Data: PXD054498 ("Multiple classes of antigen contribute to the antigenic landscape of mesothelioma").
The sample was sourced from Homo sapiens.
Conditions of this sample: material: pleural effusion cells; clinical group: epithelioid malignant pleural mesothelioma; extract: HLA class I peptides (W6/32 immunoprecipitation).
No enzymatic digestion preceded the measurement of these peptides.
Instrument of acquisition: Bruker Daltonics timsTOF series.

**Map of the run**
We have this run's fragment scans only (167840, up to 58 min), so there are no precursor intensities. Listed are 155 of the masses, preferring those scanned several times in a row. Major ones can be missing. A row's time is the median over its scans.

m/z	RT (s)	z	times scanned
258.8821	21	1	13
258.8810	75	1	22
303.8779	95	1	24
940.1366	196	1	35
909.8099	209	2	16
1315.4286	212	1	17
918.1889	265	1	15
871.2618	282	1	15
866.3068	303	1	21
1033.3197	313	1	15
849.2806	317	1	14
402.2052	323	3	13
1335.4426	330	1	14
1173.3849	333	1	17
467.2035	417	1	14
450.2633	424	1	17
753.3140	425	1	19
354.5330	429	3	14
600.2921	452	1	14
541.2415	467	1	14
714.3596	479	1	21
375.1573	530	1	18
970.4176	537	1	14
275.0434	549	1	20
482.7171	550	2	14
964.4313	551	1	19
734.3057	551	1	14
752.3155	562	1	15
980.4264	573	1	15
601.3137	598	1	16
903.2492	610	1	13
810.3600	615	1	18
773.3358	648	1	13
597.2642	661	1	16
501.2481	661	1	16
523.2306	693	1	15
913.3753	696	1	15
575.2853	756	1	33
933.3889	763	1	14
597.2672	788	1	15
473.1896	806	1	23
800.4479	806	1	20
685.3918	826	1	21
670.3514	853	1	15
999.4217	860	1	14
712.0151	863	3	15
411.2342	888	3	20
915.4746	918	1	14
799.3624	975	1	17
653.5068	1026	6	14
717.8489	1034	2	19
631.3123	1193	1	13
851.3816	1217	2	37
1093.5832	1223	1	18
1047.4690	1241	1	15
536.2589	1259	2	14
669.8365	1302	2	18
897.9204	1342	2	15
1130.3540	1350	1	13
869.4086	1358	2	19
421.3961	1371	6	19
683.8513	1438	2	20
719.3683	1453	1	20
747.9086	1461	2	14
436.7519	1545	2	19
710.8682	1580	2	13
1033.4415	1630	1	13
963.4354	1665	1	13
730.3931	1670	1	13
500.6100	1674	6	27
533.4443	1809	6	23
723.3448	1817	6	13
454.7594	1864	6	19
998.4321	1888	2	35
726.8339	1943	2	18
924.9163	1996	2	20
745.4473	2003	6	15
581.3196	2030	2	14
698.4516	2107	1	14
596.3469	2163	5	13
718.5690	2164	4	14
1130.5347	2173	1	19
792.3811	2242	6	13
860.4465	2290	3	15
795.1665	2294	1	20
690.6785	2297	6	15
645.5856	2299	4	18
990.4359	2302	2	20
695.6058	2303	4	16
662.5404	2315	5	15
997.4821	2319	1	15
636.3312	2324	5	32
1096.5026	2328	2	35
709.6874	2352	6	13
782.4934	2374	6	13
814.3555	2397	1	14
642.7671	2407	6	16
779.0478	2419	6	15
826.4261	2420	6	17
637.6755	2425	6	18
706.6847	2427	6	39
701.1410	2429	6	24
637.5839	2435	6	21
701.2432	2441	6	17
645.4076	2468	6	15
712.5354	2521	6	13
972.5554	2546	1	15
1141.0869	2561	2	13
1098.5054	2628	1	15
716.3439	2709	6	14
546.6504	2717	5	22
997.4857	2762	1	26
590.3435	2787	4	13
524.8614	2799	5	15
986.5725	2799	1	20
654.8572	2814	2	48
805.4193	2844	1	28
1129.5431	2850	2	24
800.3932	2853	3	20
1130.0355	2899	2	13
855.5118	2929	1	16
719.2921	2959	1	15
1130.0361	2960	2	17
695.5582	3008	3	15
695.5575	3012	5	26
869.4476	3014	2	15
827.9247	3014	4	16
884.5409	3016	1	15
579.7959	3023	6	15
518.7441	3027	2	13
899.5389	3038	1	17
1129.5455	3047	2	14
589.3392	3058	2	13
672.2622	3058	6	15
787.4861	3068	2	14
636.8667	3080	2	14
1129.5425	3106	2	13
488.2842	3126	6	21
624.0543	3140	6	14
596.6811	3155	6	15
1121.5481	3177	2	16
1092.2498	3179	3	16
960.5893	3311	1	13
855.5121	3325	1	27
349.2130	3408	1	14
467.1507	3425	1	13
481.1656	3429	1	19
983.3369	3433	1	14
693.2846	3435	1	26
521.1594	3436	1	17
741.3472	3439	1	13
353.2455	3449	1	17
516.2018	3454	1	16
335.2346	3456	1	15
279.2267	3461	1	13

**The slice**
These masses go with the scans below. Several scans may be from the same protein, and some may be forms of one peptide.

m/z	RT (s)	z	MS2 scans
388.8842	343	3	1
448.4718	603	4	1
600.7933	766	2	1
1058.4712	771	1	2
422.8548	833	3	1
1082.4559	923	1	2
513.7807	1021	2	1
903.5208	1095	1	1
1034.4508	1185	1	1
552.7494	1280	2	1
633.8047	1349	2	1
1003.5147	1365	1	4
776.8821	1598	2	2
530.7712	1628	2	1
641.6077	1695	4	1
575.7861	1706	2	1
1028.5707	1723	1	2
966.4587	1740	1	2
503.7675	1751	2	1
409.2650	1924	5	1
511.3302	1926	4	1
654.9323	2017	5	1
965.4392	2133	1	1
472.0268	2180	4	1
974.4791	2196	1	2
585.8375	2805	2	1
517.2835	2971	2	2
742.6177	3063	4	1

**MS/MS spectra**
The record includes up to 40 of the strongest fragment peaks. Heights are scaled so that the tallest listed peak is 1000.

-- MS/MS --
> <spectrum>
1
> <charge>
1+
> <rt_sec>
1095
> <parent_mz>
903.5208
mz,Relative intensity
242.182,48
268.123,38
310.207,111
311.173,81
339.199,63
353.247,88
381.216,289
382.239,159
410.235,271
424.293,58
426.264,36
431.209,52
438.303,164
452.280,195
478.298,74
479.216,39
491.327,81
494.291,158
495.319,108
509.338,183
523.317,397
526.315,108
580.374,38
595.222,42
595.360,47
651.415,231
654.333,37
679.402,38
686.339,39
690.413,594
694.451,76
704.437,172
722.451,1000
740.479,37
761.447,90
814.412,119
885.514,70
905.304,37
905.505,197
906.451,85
Plausible peptides:
  AAAPVIKAY [very high, 99%]
From: ATP-dependent (S)-NAD(P)H-hydrate dehydratase (NAXD, Q8IW45)
What each peak is: 242.182: int. IK, 310.207: int. PVI, 311.173: b4+, 339.199: int. AAPV, 381.216: y3+, 382.239: a5+, 410.235: b5+, 438.303: int. PVIK, 494.291: y4+, 495.319: a6+, 509.338: int. PVIKA, 523.317: b6+, 651.415: b7+, 690.413: y6+, 694.451: a8+, 704.437: b8-H2O+, 722.451: b8+, 761.447: y7+, 885.514: parent-H2O+

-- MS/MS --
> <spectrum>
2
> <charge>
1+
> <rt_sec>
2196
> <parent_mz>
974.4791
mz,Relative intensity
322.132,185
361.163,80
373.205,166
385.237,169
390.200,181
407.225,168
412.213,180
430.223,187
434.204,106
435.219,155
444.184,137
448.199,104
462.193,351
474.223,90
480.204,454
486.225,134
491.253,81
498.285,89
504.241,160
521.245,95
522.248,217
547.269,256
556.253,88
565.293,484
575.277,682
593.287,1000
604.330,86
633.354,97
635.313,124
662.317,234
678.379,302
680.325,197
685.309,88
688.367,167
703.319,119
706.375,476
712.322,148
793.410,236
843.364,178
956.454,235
Plausible peptides:
  SAITGYLSY [very high, 99%]
From: Torsin-1B (TOR1B, O14657)
What each peak is: 322.132: int. TGY, 373.205: b4+, 412.213: b5-H2O+, 430.223: b5+, 435.219: int. ITGY, 565.293: a6+, 575.277: b6-H2O+, 593.287: b6+, 678.379: a7+, 685.309: y6-H2O+, 688.367: b7-H2O+, 703.319: y6+, 706.375: b7+, 793.410: b8+, 956.454: parent-H2O+

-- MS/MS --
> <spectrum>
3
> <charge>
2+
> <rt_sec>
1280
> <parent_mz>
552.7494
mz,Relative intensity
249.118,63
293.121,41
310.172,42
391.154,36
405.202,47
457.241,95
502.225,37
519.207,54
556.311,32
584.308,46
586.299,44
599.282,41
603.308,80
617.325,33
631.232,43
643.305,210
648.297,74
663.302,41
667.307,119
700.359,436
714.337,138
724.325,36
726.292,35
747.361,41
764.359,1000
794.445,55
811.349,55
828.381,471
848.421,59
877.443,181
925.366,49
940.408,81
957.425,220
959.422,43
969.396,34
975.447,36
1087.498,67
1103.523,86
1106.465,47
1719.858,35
Plausible peptides:
  FENAGEFKY [very high, 99%]
From: Dual specificity protein phosphatase 6 (DUSP6, Q16828)
What each peak is: 249.118: a2+, 310.172: y2+, 391.154: b3+, 457.241: y3+, 519.207: b5+, 631.232: b6-NH3+, 643.305: y5+, 714.337: y6+, 811.349: y7-NH3+, 828.381: y7+, 940.408: y8-NH3+, 957.425: y8+

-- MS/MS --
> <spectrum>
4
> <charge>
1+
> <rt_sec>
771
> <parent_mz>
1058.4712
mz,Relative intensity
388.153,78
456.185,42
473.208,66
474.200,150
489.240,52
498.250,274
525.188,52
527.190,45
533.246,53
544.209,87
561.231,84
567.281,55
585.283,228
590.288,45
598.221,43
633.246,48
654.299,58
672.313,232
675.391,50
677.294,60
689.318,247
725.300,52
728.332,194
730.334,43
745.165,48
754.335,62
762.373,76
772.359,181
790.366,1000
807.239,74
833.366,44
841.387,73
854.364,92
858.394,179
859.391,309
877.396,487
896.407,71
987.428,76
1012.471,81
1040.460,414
Plausible peptides:
  AEWSSKTSY [very high, 99%]
From: Trichoplein keratin filament-binding protein (TCHP, Q9BT92)
What each peak is: 456.185: b4-H2O+, 474.200: b4+, 489.240: int. WSSK, 498.250: y4+, 561.231: b5+, 585.283: y5+, 654.299: y6-H2O+, 672.313: y6+, 689.318: b6+, 762.373: a7+, 772.359: b7-H2O+, 790.366: b7+, 858.394: y7+, 859.391: b8-H2O+, 877.396: b8+, 987.428: y8+, 1040.460: parent-H2O+

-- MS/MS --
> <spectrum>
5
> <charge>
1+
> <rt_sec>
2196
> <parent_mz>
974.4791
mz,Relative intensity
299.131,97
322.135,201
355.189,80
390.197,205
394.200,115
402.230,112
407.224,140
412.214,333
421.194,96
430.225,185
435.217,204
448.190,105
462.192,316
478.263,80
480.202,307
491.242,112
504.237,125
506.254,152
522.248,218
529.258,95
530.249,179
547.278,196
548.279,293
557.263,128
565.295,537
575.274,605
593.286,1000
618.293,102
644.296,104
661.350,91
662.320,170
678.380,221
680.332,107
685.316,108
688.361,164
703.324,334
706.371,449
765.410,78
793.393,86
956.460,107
Same precursor as scan 2 and at about the same time. The peaks in common include scan 2's b5+, b6+, b7+, b8+ and y6+.
Plausible peptides:
  SAITGYLSY [very high, 99%]
From: Torsin-1B (TOR1B, O14657)
What each peak is: 322.135: int. TGY, 355.189: b4-H2O+, 402.230: a5+, 412.214: b5-H2O+, 430.225: b5+, 435.217: int. ITGY, 565.295: a6+, 575.274: b6-H2O+, 593.286: b6+, 678.380: a7+, 685.316: y6-H2O+, 688.361: b7-H2O+, 703.324: y6+, 706.371: b7+, 765.410: a8+, 793.393: b8+, 956.460: parent-H2O+

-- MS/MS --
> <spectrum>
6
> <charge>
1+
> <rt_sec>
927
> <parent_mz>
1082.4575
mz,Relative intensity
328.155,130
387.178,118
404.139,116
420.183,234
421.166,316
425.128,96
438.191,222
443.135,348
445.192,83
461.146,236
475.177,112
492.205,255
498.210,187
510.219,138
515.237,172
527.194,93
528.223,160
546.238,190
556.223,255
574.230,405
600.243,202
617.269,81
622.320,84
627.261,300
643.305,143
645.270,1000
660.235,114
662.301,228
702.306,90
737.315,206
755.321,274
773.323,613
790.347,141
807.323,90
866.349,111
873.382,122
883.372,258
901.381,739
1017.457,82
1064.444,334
Plausible peptides:
  EESDLAQQY [very high, 99%]
From: Protein disulfide-isomerase (P4HB, P07237)
What each peak is: 328.155: int. AQQ, 387.178: int. SDLA, 420.183: y3-H2O+, 438.191: y3+, 443.135: b4-H2O+, 445.192: int. ESDL, 461.146: b4+, 492.205: y4-NH3+, 546.238: a5+, 556.223: b5-H2O+, 574.230: b5+, 617.269: a6+, 622.320: y5+, 627.261: b6-H2O+, 645.270: b6+, 755.321: b7-H2O+, 773.323: b7+, 873.382: a8+, 883.372: b8-H2O+, 901.381: b8+, 1064.444: parent-H2O+

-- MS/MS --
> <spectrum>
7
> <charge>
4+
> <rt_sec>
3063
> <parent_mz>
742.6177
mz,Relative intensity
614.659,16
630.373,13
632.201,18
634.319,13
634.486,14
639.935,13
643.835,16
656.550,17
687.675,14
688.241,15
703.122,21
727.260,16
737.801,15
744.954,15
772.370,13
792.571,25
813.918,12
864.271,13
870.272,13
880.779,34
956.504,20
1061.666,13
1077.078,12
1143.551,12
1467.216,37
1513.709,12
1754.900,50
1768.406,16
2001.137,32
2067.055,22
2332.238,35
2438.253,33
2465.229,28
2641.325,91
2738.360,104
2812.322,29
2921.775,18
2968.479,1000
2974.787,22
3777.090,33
Plausible peptides: no reliable match

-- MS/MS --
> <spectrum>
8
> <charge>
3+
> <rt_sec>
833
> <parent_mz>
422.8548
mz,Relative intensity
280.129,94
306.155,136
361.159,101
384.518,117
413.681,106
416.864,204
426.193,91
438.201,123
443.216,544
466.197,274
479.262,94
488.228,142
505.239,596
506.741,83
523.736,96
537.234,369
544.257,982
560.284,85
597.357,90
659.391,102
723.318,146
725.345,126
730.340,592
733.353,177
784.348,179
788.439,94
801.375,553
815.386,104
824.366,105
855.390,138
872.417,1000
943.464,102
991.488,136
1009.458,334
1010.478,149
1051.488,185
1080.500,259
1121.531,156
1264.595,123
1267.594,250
Plausible peptides:
  DAAHAAWTHMR [high, 90%]
From: RNA-binding protein 15 (RBM15, Q96T37)
What each peak is: 306.155: y2+, 384.518: y10+++, 416.864: parent-H2O+++, 426.193: y3-NH3+, 438.201: a5+, 443.216: y3+, 466.197: b5+, 505.239: y8++, 537.234: b6+, 544.257: y4+, 723.318: b7+, 730.340: y5+, 784.348: y6-NH3+, 801.375: y6+, 824.366: b8+, 855.390: y7-NH3+, 872.417: y7+, 991.488: y8-H2O+, 1009.458: y8+, 1010.478: y8+ iso1, 1080.500: y9+

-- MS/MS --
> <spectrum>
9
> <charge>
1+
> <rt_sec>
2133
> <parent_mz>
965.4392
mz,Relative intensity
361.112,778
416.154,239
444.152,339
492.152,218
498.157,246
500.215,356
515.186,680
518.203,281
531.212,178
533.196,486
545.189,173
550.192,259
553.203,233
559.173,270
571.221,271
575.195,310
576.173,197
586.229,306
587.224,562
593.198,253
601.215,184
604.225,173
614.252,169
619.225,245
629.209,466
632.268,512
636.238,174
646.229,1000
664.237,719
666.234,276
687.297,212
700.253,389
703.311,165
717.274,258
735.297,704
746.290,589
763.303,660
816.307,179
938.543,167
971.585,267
Plausible peptides:
  MNDMTAVAL [very high, 99%]
From: Heat shock protein 105 kDa (HSPH1, Q92598)
What each peak is: 361.112: b3+, 492.152: b4+, 576.173: b5-NH3+, 593.198: b5+, 636.238: a6+, 646.229: b6-H2O+, 664.237: b6+, 735.297: a7+, 763.303: b7+

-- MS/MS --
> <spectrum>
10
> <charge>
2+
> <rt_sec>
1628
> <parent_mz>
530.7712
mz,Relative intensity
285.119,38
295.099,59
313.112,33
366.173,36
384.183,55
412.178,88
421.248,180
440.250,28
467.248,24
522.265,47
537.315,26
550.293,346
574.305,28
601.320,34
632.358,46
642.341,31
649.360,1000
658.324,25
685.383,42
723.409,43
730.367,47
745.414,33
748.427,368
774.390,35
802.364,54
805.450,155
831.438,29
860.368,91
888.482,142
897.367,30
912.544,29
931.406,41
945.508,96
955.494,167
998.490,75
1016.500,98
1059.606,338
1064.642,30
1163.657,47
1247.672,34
Plausible peptides:
  DHILLGVFM(ox) [very low, 30%]
  another sequence or form [moderate, 70%]
From: Acetylcholine receptor subunit alpha (CHRNA1, P02708), if the peptide is right
What each peak is: 313.112: y2+, 366.173: b3+, 412.178: y3+, 522.265: parent-NH3++, 649.360: b6+, 748.427: b7+, 945.508: y8+

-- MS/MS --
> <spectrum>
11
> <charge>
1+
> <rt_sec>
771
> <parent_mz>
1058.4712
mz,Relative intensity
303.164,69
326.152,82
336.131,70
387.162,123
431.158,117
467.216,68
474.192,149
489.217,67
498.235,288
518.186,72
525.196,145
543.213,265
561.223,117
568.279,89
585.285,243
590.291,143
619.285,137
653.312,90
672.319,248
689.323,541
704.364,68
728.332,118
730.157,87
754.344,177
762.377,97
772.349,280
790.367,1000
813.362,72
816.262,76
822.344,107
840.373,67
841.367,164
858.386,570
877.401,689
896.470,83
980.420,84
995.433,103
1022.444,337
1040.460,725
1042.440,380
The same precursor as scan 4 and at about the same time. Shared peaks include that scan's b4+, b5+, b6+, b7+, b8+, y5+, y6+ and y7+.
Plausible peptides:
  AEWSSKTSY [very high, 99%]
From: Trichoplein keratin filament-binding protein (TCHP, Q9BT92)
What each peak is: 303.164: int. SSK, 387.162: b3+, 474.192: b4+, 543.213: b5-H2O+, 561.223: b5+, 585.285: y5+, 672.319: y6+, 689.323: b6+, 762.377: a7+, 772.349: b7-H2O+, 790.367: b7+, 840.373: y7-H2O+, 841.367: y7-NH3+, 858.386: y7+, 877.401: b8+, 1040.460: parent-H2O+

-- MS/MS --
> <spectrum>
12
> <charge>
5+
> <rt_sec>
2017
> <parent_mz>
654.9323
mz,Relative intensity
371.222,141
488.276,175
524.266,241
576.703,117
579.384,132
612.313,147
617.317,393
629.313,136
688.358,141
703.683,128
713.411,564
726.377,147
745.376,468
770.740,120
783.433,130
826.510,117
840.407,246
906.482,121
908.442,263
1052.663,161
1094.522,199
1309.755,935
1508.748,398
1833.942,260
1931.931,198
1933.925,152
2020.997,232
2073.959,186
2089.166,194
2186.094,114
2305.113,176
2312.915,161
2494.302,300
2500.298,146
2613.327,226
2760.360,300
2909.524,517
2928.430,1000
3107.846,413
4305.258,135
Plausible peptides: unknown

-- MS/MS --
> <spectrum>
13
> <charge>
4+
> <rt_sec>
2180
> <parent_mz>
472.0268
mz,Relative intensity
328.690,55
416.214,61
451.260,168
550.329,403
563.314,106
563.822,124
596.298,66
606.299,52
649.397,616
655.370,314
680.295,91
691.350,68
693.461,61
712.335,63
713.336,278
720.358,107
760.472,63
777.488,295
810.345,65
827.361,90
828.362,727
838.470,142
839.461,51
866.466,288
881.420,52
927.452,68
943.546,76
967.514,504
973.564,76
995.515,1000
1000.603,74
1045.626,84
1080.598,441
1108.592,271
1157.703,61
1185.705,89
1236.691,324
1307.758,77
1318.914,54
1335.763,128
Plausible peptides:
  ALALREPDLEKVVRYL [high, 90%]
From: Ryanodine receptor 2 (RYR2, Q92736)
What each peak is: 451.260: y3+, 550.329: y4+, 649.397: y5+, 760.472: y6-NH3+, 777.488: y6+, 838.470: a8+, 839.461: a8+ iso1, 866.466: b8+, 1080.598: a10+, 1108.592: b10+, 1236.691: b11+, 1307.758: a12+, 1335.763: b12+

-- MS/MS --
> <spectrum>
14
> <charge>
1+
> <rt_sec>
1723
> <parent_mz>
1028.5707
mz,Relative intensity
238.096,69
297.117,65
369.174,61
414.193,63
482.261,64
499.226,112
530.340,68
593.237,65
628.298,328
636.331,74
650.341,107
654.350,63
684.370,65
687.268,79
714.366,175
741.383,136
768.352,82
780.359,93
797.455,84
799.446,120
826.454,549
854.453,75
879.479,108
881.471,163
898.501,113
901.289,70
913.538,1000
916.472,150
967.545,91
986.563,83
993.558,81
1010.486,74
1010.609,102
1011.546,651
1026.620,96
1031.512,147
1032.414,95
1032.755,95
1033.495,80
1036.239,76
Plausible peptides:
  DVIGNEILR [high, 90%]
From: CAP-Gly domain-containing linker protein 3 (CLIP3, Q96DZ5)
What each peak is: 530.340: y4+, 628.298: b6+, 684.370: y6-NH3+, 741.383: b7+, 797.455: y7-NH3+, 854.453: b8+, 913.538: y8+, 1010.609: parent-H2O+, 1011.546: parent-NH3+

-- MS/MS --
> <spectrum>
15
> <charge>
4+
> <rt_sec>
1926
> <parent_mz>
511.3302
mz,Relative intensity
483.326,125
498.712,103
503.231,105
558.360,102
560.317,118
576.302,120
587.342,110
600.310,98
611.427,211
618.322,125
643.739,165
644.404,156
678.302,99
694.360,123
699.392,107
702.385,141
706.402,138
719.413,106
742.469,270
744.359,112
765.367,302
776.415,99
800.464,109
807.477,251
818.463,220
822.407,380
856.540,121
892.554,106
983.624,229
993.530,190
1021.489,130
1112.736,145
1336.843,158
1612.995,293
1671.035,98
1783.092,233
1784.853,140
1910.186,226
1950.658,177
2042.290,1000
Plausible peptides:
  VRKVKMLKKPKFELGKL [high, 90%]
From: Small ribosomal subunit protein eS1 (RPS3A, P61247)
What each peak is: 483.326: b4+, 611.427: b5+, 706.402: y6+, 742.469: b6+, 983.624: b8+, 1336.843: b11+, 1612.995: b13+, 1783.092: b15+, 2042.290: parent+

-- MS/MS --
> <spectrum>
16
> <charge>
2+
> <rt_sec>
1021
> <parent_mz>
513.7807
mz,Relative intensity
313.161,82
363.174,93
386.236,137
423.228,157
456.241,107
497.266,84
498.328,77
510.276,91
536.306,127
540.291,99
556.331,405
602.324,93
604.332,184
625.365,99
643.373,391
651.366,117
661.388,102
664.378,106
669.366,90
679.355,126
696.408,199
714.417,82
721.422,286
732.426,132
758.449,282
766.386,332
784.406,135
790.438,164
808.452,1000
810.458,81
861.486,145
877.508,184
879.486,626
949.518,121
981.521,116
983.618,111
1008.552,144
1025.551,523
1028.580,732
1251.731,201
Plausible peptides:
  FASGKIKEF [very high, 99%]
From: Serine/threonine-protein phosphatase 2A regulatory subunit B'' subunit alpha (PPP2R3A, Q06190)
What each peak is: 363.174: b4+, 386.236: int. SGKI, 423.228: y3+, 536.306: y4+, 604.332: b6+, 664.378: y5+, 714.417: b7-H2O+, 721.422: y6+, 732.426: b7+, 790.438: y7-H2O+, 808.452: y7+, 861.486: b8+, 879.486: y8+

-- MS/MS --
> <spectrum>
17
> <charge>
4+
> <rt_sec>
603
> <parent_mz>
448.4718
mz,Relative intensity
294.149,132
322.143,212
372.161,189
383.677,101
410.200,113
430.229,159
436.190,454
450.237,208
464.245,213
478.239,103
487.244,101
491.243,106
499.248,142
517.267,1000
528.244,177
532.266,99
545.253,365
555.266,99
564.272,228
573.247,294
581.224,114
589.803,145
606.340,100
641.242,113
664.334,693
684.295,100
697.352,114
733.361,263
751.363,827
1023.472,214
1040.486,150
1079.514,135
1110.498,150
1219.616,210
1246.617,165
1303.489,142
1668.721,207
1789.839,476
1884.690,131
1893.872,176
Plausible peptides: no peptide assigned

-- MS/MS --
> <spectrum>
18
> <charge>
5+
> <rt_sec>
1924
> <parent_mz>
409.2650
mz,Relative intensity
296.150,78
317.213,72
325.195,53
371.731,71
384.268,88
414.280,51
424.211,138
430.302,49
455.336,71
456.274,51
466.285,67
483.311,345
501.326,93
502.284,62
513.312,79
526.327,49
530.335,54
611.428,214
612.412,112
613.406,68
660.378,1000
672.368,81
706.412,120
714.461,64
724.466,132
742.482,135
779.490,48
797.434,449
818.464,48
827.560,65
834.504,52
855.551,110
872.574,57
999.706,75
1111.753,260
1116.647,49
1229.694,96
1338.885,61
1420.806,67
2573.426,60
The same neutral mass as scan 15, at another charge and at about the same time. Recurring here: that scan's b5+, b6+ and y6+.
Plausible peptides:
  VRKVKMLKKPKFELGKL [very high, 99%]
From: Small ribosomal subunit protein eS1 (RPS3A, P61247)
What each peak is: 317.213: y3+, 371.731: b6++, 384.268: b3+, 430.302: y4+, 466.285: y8++, 483.311: b8-H2O++, 501.326: int. KMLK, 530.335: y9++, 611.428: b5+, 672.368: int. PKFELG, 706.412: y6+, 724.466: b6-H2O+, 742.482: b6+, 827.560: a7+, 834.504: y7+, 855.551: b7+, 1111.753: b9+

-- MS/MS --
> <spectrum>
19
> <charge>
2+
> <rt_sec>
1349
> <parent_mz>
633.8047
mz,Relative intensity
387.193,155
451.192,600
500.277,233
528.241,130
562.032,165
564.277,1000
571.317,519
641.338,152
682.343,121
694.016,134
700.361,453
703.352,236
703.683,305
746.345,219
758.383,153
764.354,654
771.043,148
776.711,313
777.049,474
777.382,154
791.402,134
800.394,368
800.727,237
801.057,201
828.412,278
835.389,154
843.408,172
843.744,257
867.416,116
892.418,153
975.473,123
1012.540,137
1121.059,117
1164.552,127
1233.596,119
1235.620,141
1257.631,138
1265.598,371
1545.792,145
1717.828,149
Plausible peptides: no confident match

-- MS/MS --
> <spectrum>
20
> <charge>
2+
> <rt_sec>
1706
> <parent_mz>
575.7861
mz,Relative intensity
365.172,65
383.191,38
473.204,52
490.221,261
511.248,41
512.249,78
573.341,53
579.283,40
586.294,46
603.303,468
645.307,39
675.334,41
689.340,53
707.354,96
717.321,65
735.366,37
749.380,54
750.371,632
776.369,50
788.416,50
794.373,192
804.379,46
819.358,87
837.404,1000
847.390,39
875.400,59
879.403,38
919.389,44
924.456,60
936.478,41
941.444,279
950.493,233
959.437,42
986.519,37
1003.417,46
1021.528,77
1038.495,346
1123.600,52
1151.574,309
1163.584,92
Plausible peptides:
  EAISFIDEAR [very high, 99%]
From: Dual specificity protein phosphatase 6 (DUSP6, Q16828) (or a close relative)
What each peak is: 383.191: b4-H2O+, 490.221: y4+, 603.303: y5+, 750.371: y6+, 776.369: b7+, 837.404: y7+, 950.493: y8+, 1021.528: y9+

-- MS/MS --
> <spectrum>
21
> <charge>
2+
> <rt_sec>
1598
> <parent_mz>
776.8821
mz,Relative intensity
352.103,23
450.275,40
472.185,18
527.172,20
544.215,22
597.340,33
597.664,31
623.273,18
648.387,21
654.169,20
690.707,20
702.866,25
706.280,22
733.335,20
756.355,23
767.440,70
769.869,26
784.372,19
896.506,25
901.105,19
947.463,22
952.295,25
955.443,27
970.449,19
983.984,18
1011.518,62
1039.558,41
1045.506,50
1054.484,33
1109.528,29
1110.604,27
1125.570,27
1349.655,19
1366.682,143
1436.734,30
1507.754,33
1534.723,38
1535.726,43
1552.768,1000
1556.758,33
Plausible peptides:
  ADLQNDEVAFRKF [very high, 99%]
From: Small ribosomal subunit protein eS1 (RPS3A, P61247)
What each peak is: 450.275: y3+, 597.340: y4+, 767.440: y6+, 896.506: y7+, 1011.518: y8+, 1125.570: y9+, 1349.655: y11-NH3+, 1366.682: y11+, 1552.768: parent+

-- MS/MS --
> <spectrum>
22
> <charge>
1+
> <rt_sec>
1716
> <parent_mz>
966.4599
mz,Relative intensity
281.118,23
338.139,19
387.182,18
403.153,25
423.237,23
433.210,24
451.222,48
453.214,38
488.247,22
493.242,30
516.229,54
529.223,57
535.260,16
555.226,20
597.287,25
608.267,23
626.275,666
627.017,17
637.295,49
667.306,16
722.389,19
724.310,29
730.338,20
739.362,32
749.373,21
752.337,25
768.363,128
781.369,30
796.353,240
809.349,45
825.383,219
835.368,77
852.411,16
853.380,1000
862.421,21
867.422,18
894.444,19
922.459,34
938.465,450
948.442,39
Plausible peptides:
  IEGCIIGFD [high, 95%]
From: Small nuclear ribonucleoprotein E (SNRPE, P62304)
What each peak is: 281.118: y2+, 338.139: y3+, 403.153: b4+, 433.210: y4-H2O+, 451.222: y4+, 488.247: a5+, 516.229: b5+, 667.306: y6+, 724.310: y7+, 835.368: y8-H2O+, 853.380: y8+, 948.442: parent-H2O+

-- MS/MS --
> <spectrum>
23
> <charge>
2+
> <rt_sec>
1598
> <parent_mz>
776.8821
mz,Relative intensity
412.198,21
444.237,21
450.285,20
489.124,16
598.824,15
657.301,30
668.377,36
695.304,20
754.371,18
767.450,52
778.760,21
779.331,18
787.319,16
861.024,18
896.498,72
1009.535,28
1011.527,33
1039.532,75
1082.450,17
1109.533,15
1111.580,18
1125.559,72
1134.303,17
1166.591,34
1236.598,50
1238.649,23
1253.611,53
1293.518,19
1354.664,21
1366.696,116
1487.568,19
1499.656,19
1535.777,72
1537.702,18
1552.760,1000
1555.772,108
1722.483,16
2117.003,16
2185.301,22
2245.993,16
Same precursor as scan 21 and at about the same time. Recurring here: scan 21's y3+, y6+, y7+, y8+, y9+ and y11+.
Plausible peptides:
  ADLQNDEVAFRKF [very high, 99%]
From: Small ribosomal subunit protein eS1 (RPS3A, P61247)
What each peak is: 450.285: y3+, 657.301: b6+, 668.377: y5+, 767.450: y6+, 896.498: y7+, 1011.527: y8+, 1125.559: y9+, 1236.598: y10-NH3+, 1253.611: y10+, 1366.696: y11+, 1552.760: parent+

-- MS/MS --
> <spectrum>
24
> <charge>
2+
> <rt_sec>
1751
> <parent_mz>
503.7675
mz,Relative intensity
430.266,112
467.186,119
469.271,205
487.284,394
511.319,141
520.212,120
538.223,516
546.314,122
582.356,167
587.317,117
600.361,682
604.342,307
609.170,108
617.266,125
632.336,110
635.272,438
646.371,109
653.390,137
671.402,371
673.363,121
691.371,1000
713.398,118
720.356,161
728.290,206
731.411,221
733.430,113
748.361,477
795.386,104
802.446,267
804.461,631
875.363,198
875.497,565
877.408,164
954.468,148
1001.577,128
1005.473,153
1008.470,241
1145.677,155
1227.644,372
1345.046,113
Plausible peptides:
  MAISKTVAW [very high, 99%]
From: Dual specificity protein phosphatase 6 (DUSP6, Q16828)
What each peak is: 430.266: int. ISKT, 587.317: y5-NH3+, 604.342: y5+, 632.336: b6+, 673.363: y6-H2O+, 691.371: y6+, 713.398: b7-H2O+, 731.411: b7+, 802.446: b8+, 804.461: y7+, 875.497: y8+

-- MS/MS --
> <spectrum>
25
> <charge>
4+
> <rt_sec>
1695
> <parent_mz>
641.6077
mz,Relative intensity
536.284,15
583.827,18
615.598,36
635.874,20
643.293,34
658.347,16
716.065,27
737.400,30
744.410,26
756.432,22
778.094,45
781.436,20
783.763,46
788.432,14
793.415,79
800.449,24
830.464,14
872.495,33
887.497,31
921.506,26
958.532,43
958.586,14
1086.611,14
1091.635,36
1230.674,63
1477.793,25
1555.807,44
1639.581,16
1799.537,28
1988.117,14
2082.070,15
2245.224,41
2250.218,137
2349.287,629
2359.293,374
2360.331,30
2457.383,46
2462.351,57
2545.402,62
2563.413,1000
Plausible peptides:
  TLVTRTQGTKIASDGLKGRVFEVS [high, 90%]
From: Small ribosomal subunit protein eS1 (RPS3A, P61247)
What each peak is: 635.874: b12++, 783.763: y22+++, 793.415: y7+, 800.449: b7+, 921.506: y8+, 958.532: b9+, 1086.611: b10+, 1091.635: y10+, 1477.793: y14+, 2250.218: y21+, 2349.287: y22+, 2359.293: b22+, 2360.331: b22+ iso1, 2462.351: y23+, 2563.413: parent+

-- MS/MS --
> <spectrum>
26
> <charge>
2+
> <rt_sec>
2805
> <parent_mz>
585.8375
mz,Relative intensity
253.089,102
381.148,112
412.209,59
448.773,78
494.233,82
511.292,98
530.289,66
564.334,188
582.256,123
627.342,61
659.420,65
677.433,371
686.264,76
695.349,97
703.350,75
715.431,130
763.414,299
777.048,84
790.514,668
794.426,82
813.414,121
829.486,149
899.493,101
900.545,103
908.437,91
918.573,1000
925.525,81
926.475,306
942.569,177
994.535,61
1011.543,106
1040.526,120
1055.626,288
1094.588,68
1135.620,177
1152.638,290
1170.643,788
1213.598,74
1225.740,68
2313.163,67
Plausible peptides:
  DHQLLRYLL [high, 90%]
From: Nuclear receptor coactivator 1 (NCOA1, Q15788)
What each peak is: 253.089: b2+, 381.148: b3+, 494.233: b4+, 564.334: y4+, 677.433: y5+, 763.414: b6+, 790.514: y6+, 918.573: y7+, 926.475: b7+, 1055.626: y8+, 1170.643: parent+

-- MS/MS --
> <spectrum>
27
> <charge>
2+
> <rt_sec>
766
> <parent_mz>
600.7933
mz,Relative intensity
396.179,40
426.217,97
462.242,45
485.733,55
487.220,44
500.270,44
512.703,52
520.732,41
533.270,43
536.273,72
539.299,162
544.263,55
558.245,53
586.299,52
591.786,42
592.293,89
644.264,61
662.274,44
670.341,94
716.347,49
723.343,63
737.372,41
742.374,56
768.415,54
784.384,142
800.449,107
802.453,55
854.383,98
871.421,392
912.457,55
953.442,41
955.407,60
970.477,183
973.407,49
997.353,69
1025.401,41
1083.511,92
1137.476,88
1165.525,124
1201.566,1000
Plausible peptides:
  ETVSNMIHNR [very high, 99%]
From: Ubiquitin carboxyl-terminal hydrolase 54 (USP54, Q70EL1)
What each peak is: 426.217: y3+, 485.733: y8++, 536.273: y9++, 539.299: y4+, 591.786: parent-H2O++, 644.264: b6-H2O+, 662.274: b6+, 670.341: y5+, 784.384: y6+, 854.383: y7-NH3+, 871.421: y7+, 953.442: y8-NH3+, 970.477: y8+

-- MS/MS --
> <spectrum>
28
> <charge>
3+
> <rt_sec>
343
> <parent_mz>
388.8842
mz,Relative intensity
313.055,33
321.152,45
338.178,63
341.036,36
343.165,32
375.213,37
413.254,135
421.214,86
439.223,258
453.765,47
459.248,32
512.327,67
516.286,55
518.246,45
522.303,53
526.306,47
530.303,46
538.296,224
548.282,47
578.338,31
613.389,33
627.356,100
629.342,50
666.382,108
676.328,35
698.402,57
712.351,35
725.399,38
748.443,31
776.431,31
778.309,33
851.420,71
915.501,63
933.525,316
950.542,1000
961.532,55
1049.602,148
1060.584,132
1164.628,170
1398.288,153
Plausible peptides:
  DVQRKVTYR [very high, 99%]
From: Rab-like protein 2B (RABL2B, Q9UNT1)
What each peak is: 321.152: y2-NH3+, 338.178: y2+, 343.165: b3+, 413.254: int. QRK, 421.214: y3-H2O+, 439.223: y3+, 512.327: int. VQRK, 516.286: y8-H2O++, 538.296: y4+, 627.356: b5+, 666.382: y5+, 933.525: y7-NH3+, 950.542: y7+, 1049.602: y8+, 1164.628: parent+

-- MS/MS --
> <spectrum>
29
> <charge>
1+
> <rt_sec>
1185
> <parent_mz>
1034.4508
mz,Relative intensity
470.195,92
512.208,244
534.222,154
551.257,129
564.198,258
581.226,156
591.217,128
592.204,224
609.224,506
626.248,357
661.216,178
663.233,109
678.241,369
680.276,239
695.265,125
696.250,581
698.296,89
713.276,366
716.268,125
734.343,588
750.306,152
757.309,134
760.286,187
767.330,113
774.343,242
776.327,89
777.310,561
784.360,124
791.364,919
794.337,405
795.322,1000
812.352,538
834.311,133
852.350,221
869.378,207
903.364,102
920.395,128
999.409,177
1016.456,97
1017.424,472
Plausible peptides:
  NEGPNNSVGF [very high, 99%]
From: Nuclear receptor coactivator 1 (NCOA1, Q15788)
What each peak is: 512.208: b5+, 609.224: b6-NH3+, 626.248: b6+, 695.265: b7-H2O+, 696.250: b7-NH3+, 713.276: b7+, 734.343: y7+, 774.343: y8-NH3+, 784.360: a8+, 791.364: y8+, 794.337: b8-H2O+, 795.322: b8-NH3+, 812.352: b8+, 852.350: b9-NH3+, 869.378: b9+, 903.364: y9-NH3+, 920.395: y9+, 1016.456: parent-H2O+, 1017.424: parent-NH3+

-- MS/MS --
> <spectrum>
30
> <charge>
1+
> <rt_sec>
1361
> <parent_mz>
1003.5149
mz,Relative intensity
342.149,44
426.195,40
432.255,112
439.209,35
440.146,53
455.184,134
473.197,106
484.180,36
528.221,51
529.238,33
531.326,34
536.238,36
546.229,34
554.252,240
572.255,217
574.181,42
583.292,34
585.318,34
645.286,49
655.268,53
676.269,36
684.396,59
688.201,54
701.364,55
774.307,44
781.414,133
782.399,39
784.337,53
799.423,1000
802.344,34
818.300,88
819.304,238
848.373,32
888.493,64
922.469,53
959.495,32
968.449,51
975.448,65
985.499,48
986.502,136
Plausible peptides:
  DAQGTVKVW [moderate, 75%]
  GDDGKVKVW [very low, 25%]
The fragments do not clearly separate these candidates.
From: Cytoplasmic dynein 2 intermediate chain 2 (DYNC2I2, Q96EX3), if the peptide is right
What each peak is under the best match: 432.255: y3+, 455.184: b5-H2O+, 473.197: b5+, 531.326: y4+, 554.252: b6-H2O+, 572.255: b6+, 781.414: b8-H2O+, 782.399: b8-NH3+, 799.423: b8+, 888.493: y8+, 985.499: parent-H2O+, 986.502: parent-NH3+

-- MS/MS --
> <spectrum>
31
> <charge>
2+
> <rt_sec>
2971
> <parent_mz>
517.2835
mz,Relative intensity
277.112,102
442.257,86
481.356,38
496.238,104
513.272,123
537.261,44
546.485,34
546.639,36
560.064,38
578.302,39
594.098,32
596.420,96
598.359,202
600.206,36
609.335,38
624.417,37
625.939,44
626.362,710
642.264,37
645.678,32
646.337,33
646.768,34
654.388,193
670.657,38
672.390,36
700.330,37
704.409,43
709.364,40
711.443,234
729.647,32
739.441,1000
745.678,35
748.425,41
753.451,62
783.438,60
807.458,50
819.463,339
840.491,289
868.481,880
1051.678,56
Plausible peptides:
  DVARALLEF [very high, 99%]
From: DNA-directed RNA polymerase, mitochondrial (POLRMT, O00411)
What each peak is: 277.112: y2-H2O+, 496.238: b5-NH3+, 513.272: b5+, 598.359: a6+, 609.335: b6-NH3+, 626.362: b6+, 711.443: a7+, 739.441: b7+, 748.425: y6+, 819.463: y7+, 840.491: a8+, 868.481: b8+

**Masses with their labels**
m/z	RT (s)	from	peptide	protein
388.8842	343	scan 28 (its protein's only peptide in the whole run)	DVQRKVTYR	RABL2B (rests on one peptide)
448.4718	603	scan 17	unknown	-
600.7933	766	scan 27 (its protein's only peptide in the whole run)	ETVSNMIHNR	USP54 (rests on one peptide)
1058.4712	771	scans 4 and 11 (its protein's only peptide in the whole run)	AEWSSKTSY	TCHP (rests on one peptide)
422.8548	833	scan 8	DAAHAAWTHMR	RBM15
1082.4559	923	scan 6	EESDLAQQY	P4HB
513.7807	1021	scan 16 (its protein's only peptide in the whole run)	FASGKIKEF	PPP2R3A (rests on one peptide)
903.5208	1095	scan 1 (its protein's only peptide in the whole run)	AAAPVIKAY	NAXD (rests on one peptide)
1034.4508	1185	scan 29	NEGPNNSVGF	NCOA1
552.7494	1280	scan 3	FENAGEFKY	DUSP6
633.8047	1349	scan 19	unknown	-
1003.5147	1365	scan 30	DAQGTVKVW (uncertain)	DYNC2I2, if the peptide is right
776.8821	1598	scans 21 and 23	ADLQNDEVAFRKF	RPS3A
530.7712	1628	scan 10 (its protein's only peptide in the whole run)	DHILLGVFM(ox) (only a guess)	CHRNA1, if the peptide is right (rests on one peptide)
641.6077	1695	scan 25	TLVTRTQGTKIASDGLKGRVFEVS	RPS3A
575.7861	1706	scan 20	EAISFIDEAR	DUSP6 (or a close relative)
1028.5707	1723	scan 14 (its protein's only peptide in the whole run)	DVIGNEILR	CLIP3 (rests on one peptide)
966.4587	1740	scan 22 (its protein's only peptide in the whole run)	IEGCIIGFD	SNRPE (rests on one peptide)
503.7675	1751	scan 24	MAISKTVAW	DUSP6
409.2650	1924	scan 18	VRKVKMLKKPKFELGKL	RPS3A
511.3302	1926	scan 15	VRKVKMLKKPKFELGKL	RPS3A
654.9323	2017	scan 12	unknown	-
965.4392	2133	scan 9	MNDMTAVAL	HSPH1
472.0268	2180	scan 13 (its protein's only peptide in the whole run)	ALALREPDLEKVVRYL	RYR2 (rests on one peptide)
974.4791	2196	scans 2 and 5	SAITGYLSY	TOR1B
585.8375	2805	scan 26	DHQLLRYLL	NCOA1
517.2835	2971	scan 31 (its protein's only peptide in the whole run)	DVARALLEF	POLRMT (rests on one peptide)
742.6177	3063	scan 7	unknown	-

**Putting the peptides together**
- Scans 3, 20 and 24: 3 peptides of Dual specificity protein phosphatase 6 (DUSP6, Q16828). These scans cover residues 14-22, 247-255 and 274-283 of its 381 residues. 1 of the peptides could also come from a close relative.
- Scans 15, 18, 21, 23 and 25: 3 peptides of Small ribosomal subunit protein eS1 (RPS3A, P61247). These scans cover residues 47-70, 72-84 and 212-228 of its 264 residues.
- Scans 26 and 29: 2 peptides of Nuclear receptor coactivator 1 (NCOA1, Q15788). These scans cover residues 545-554 and 745-753 of its 1441 residues.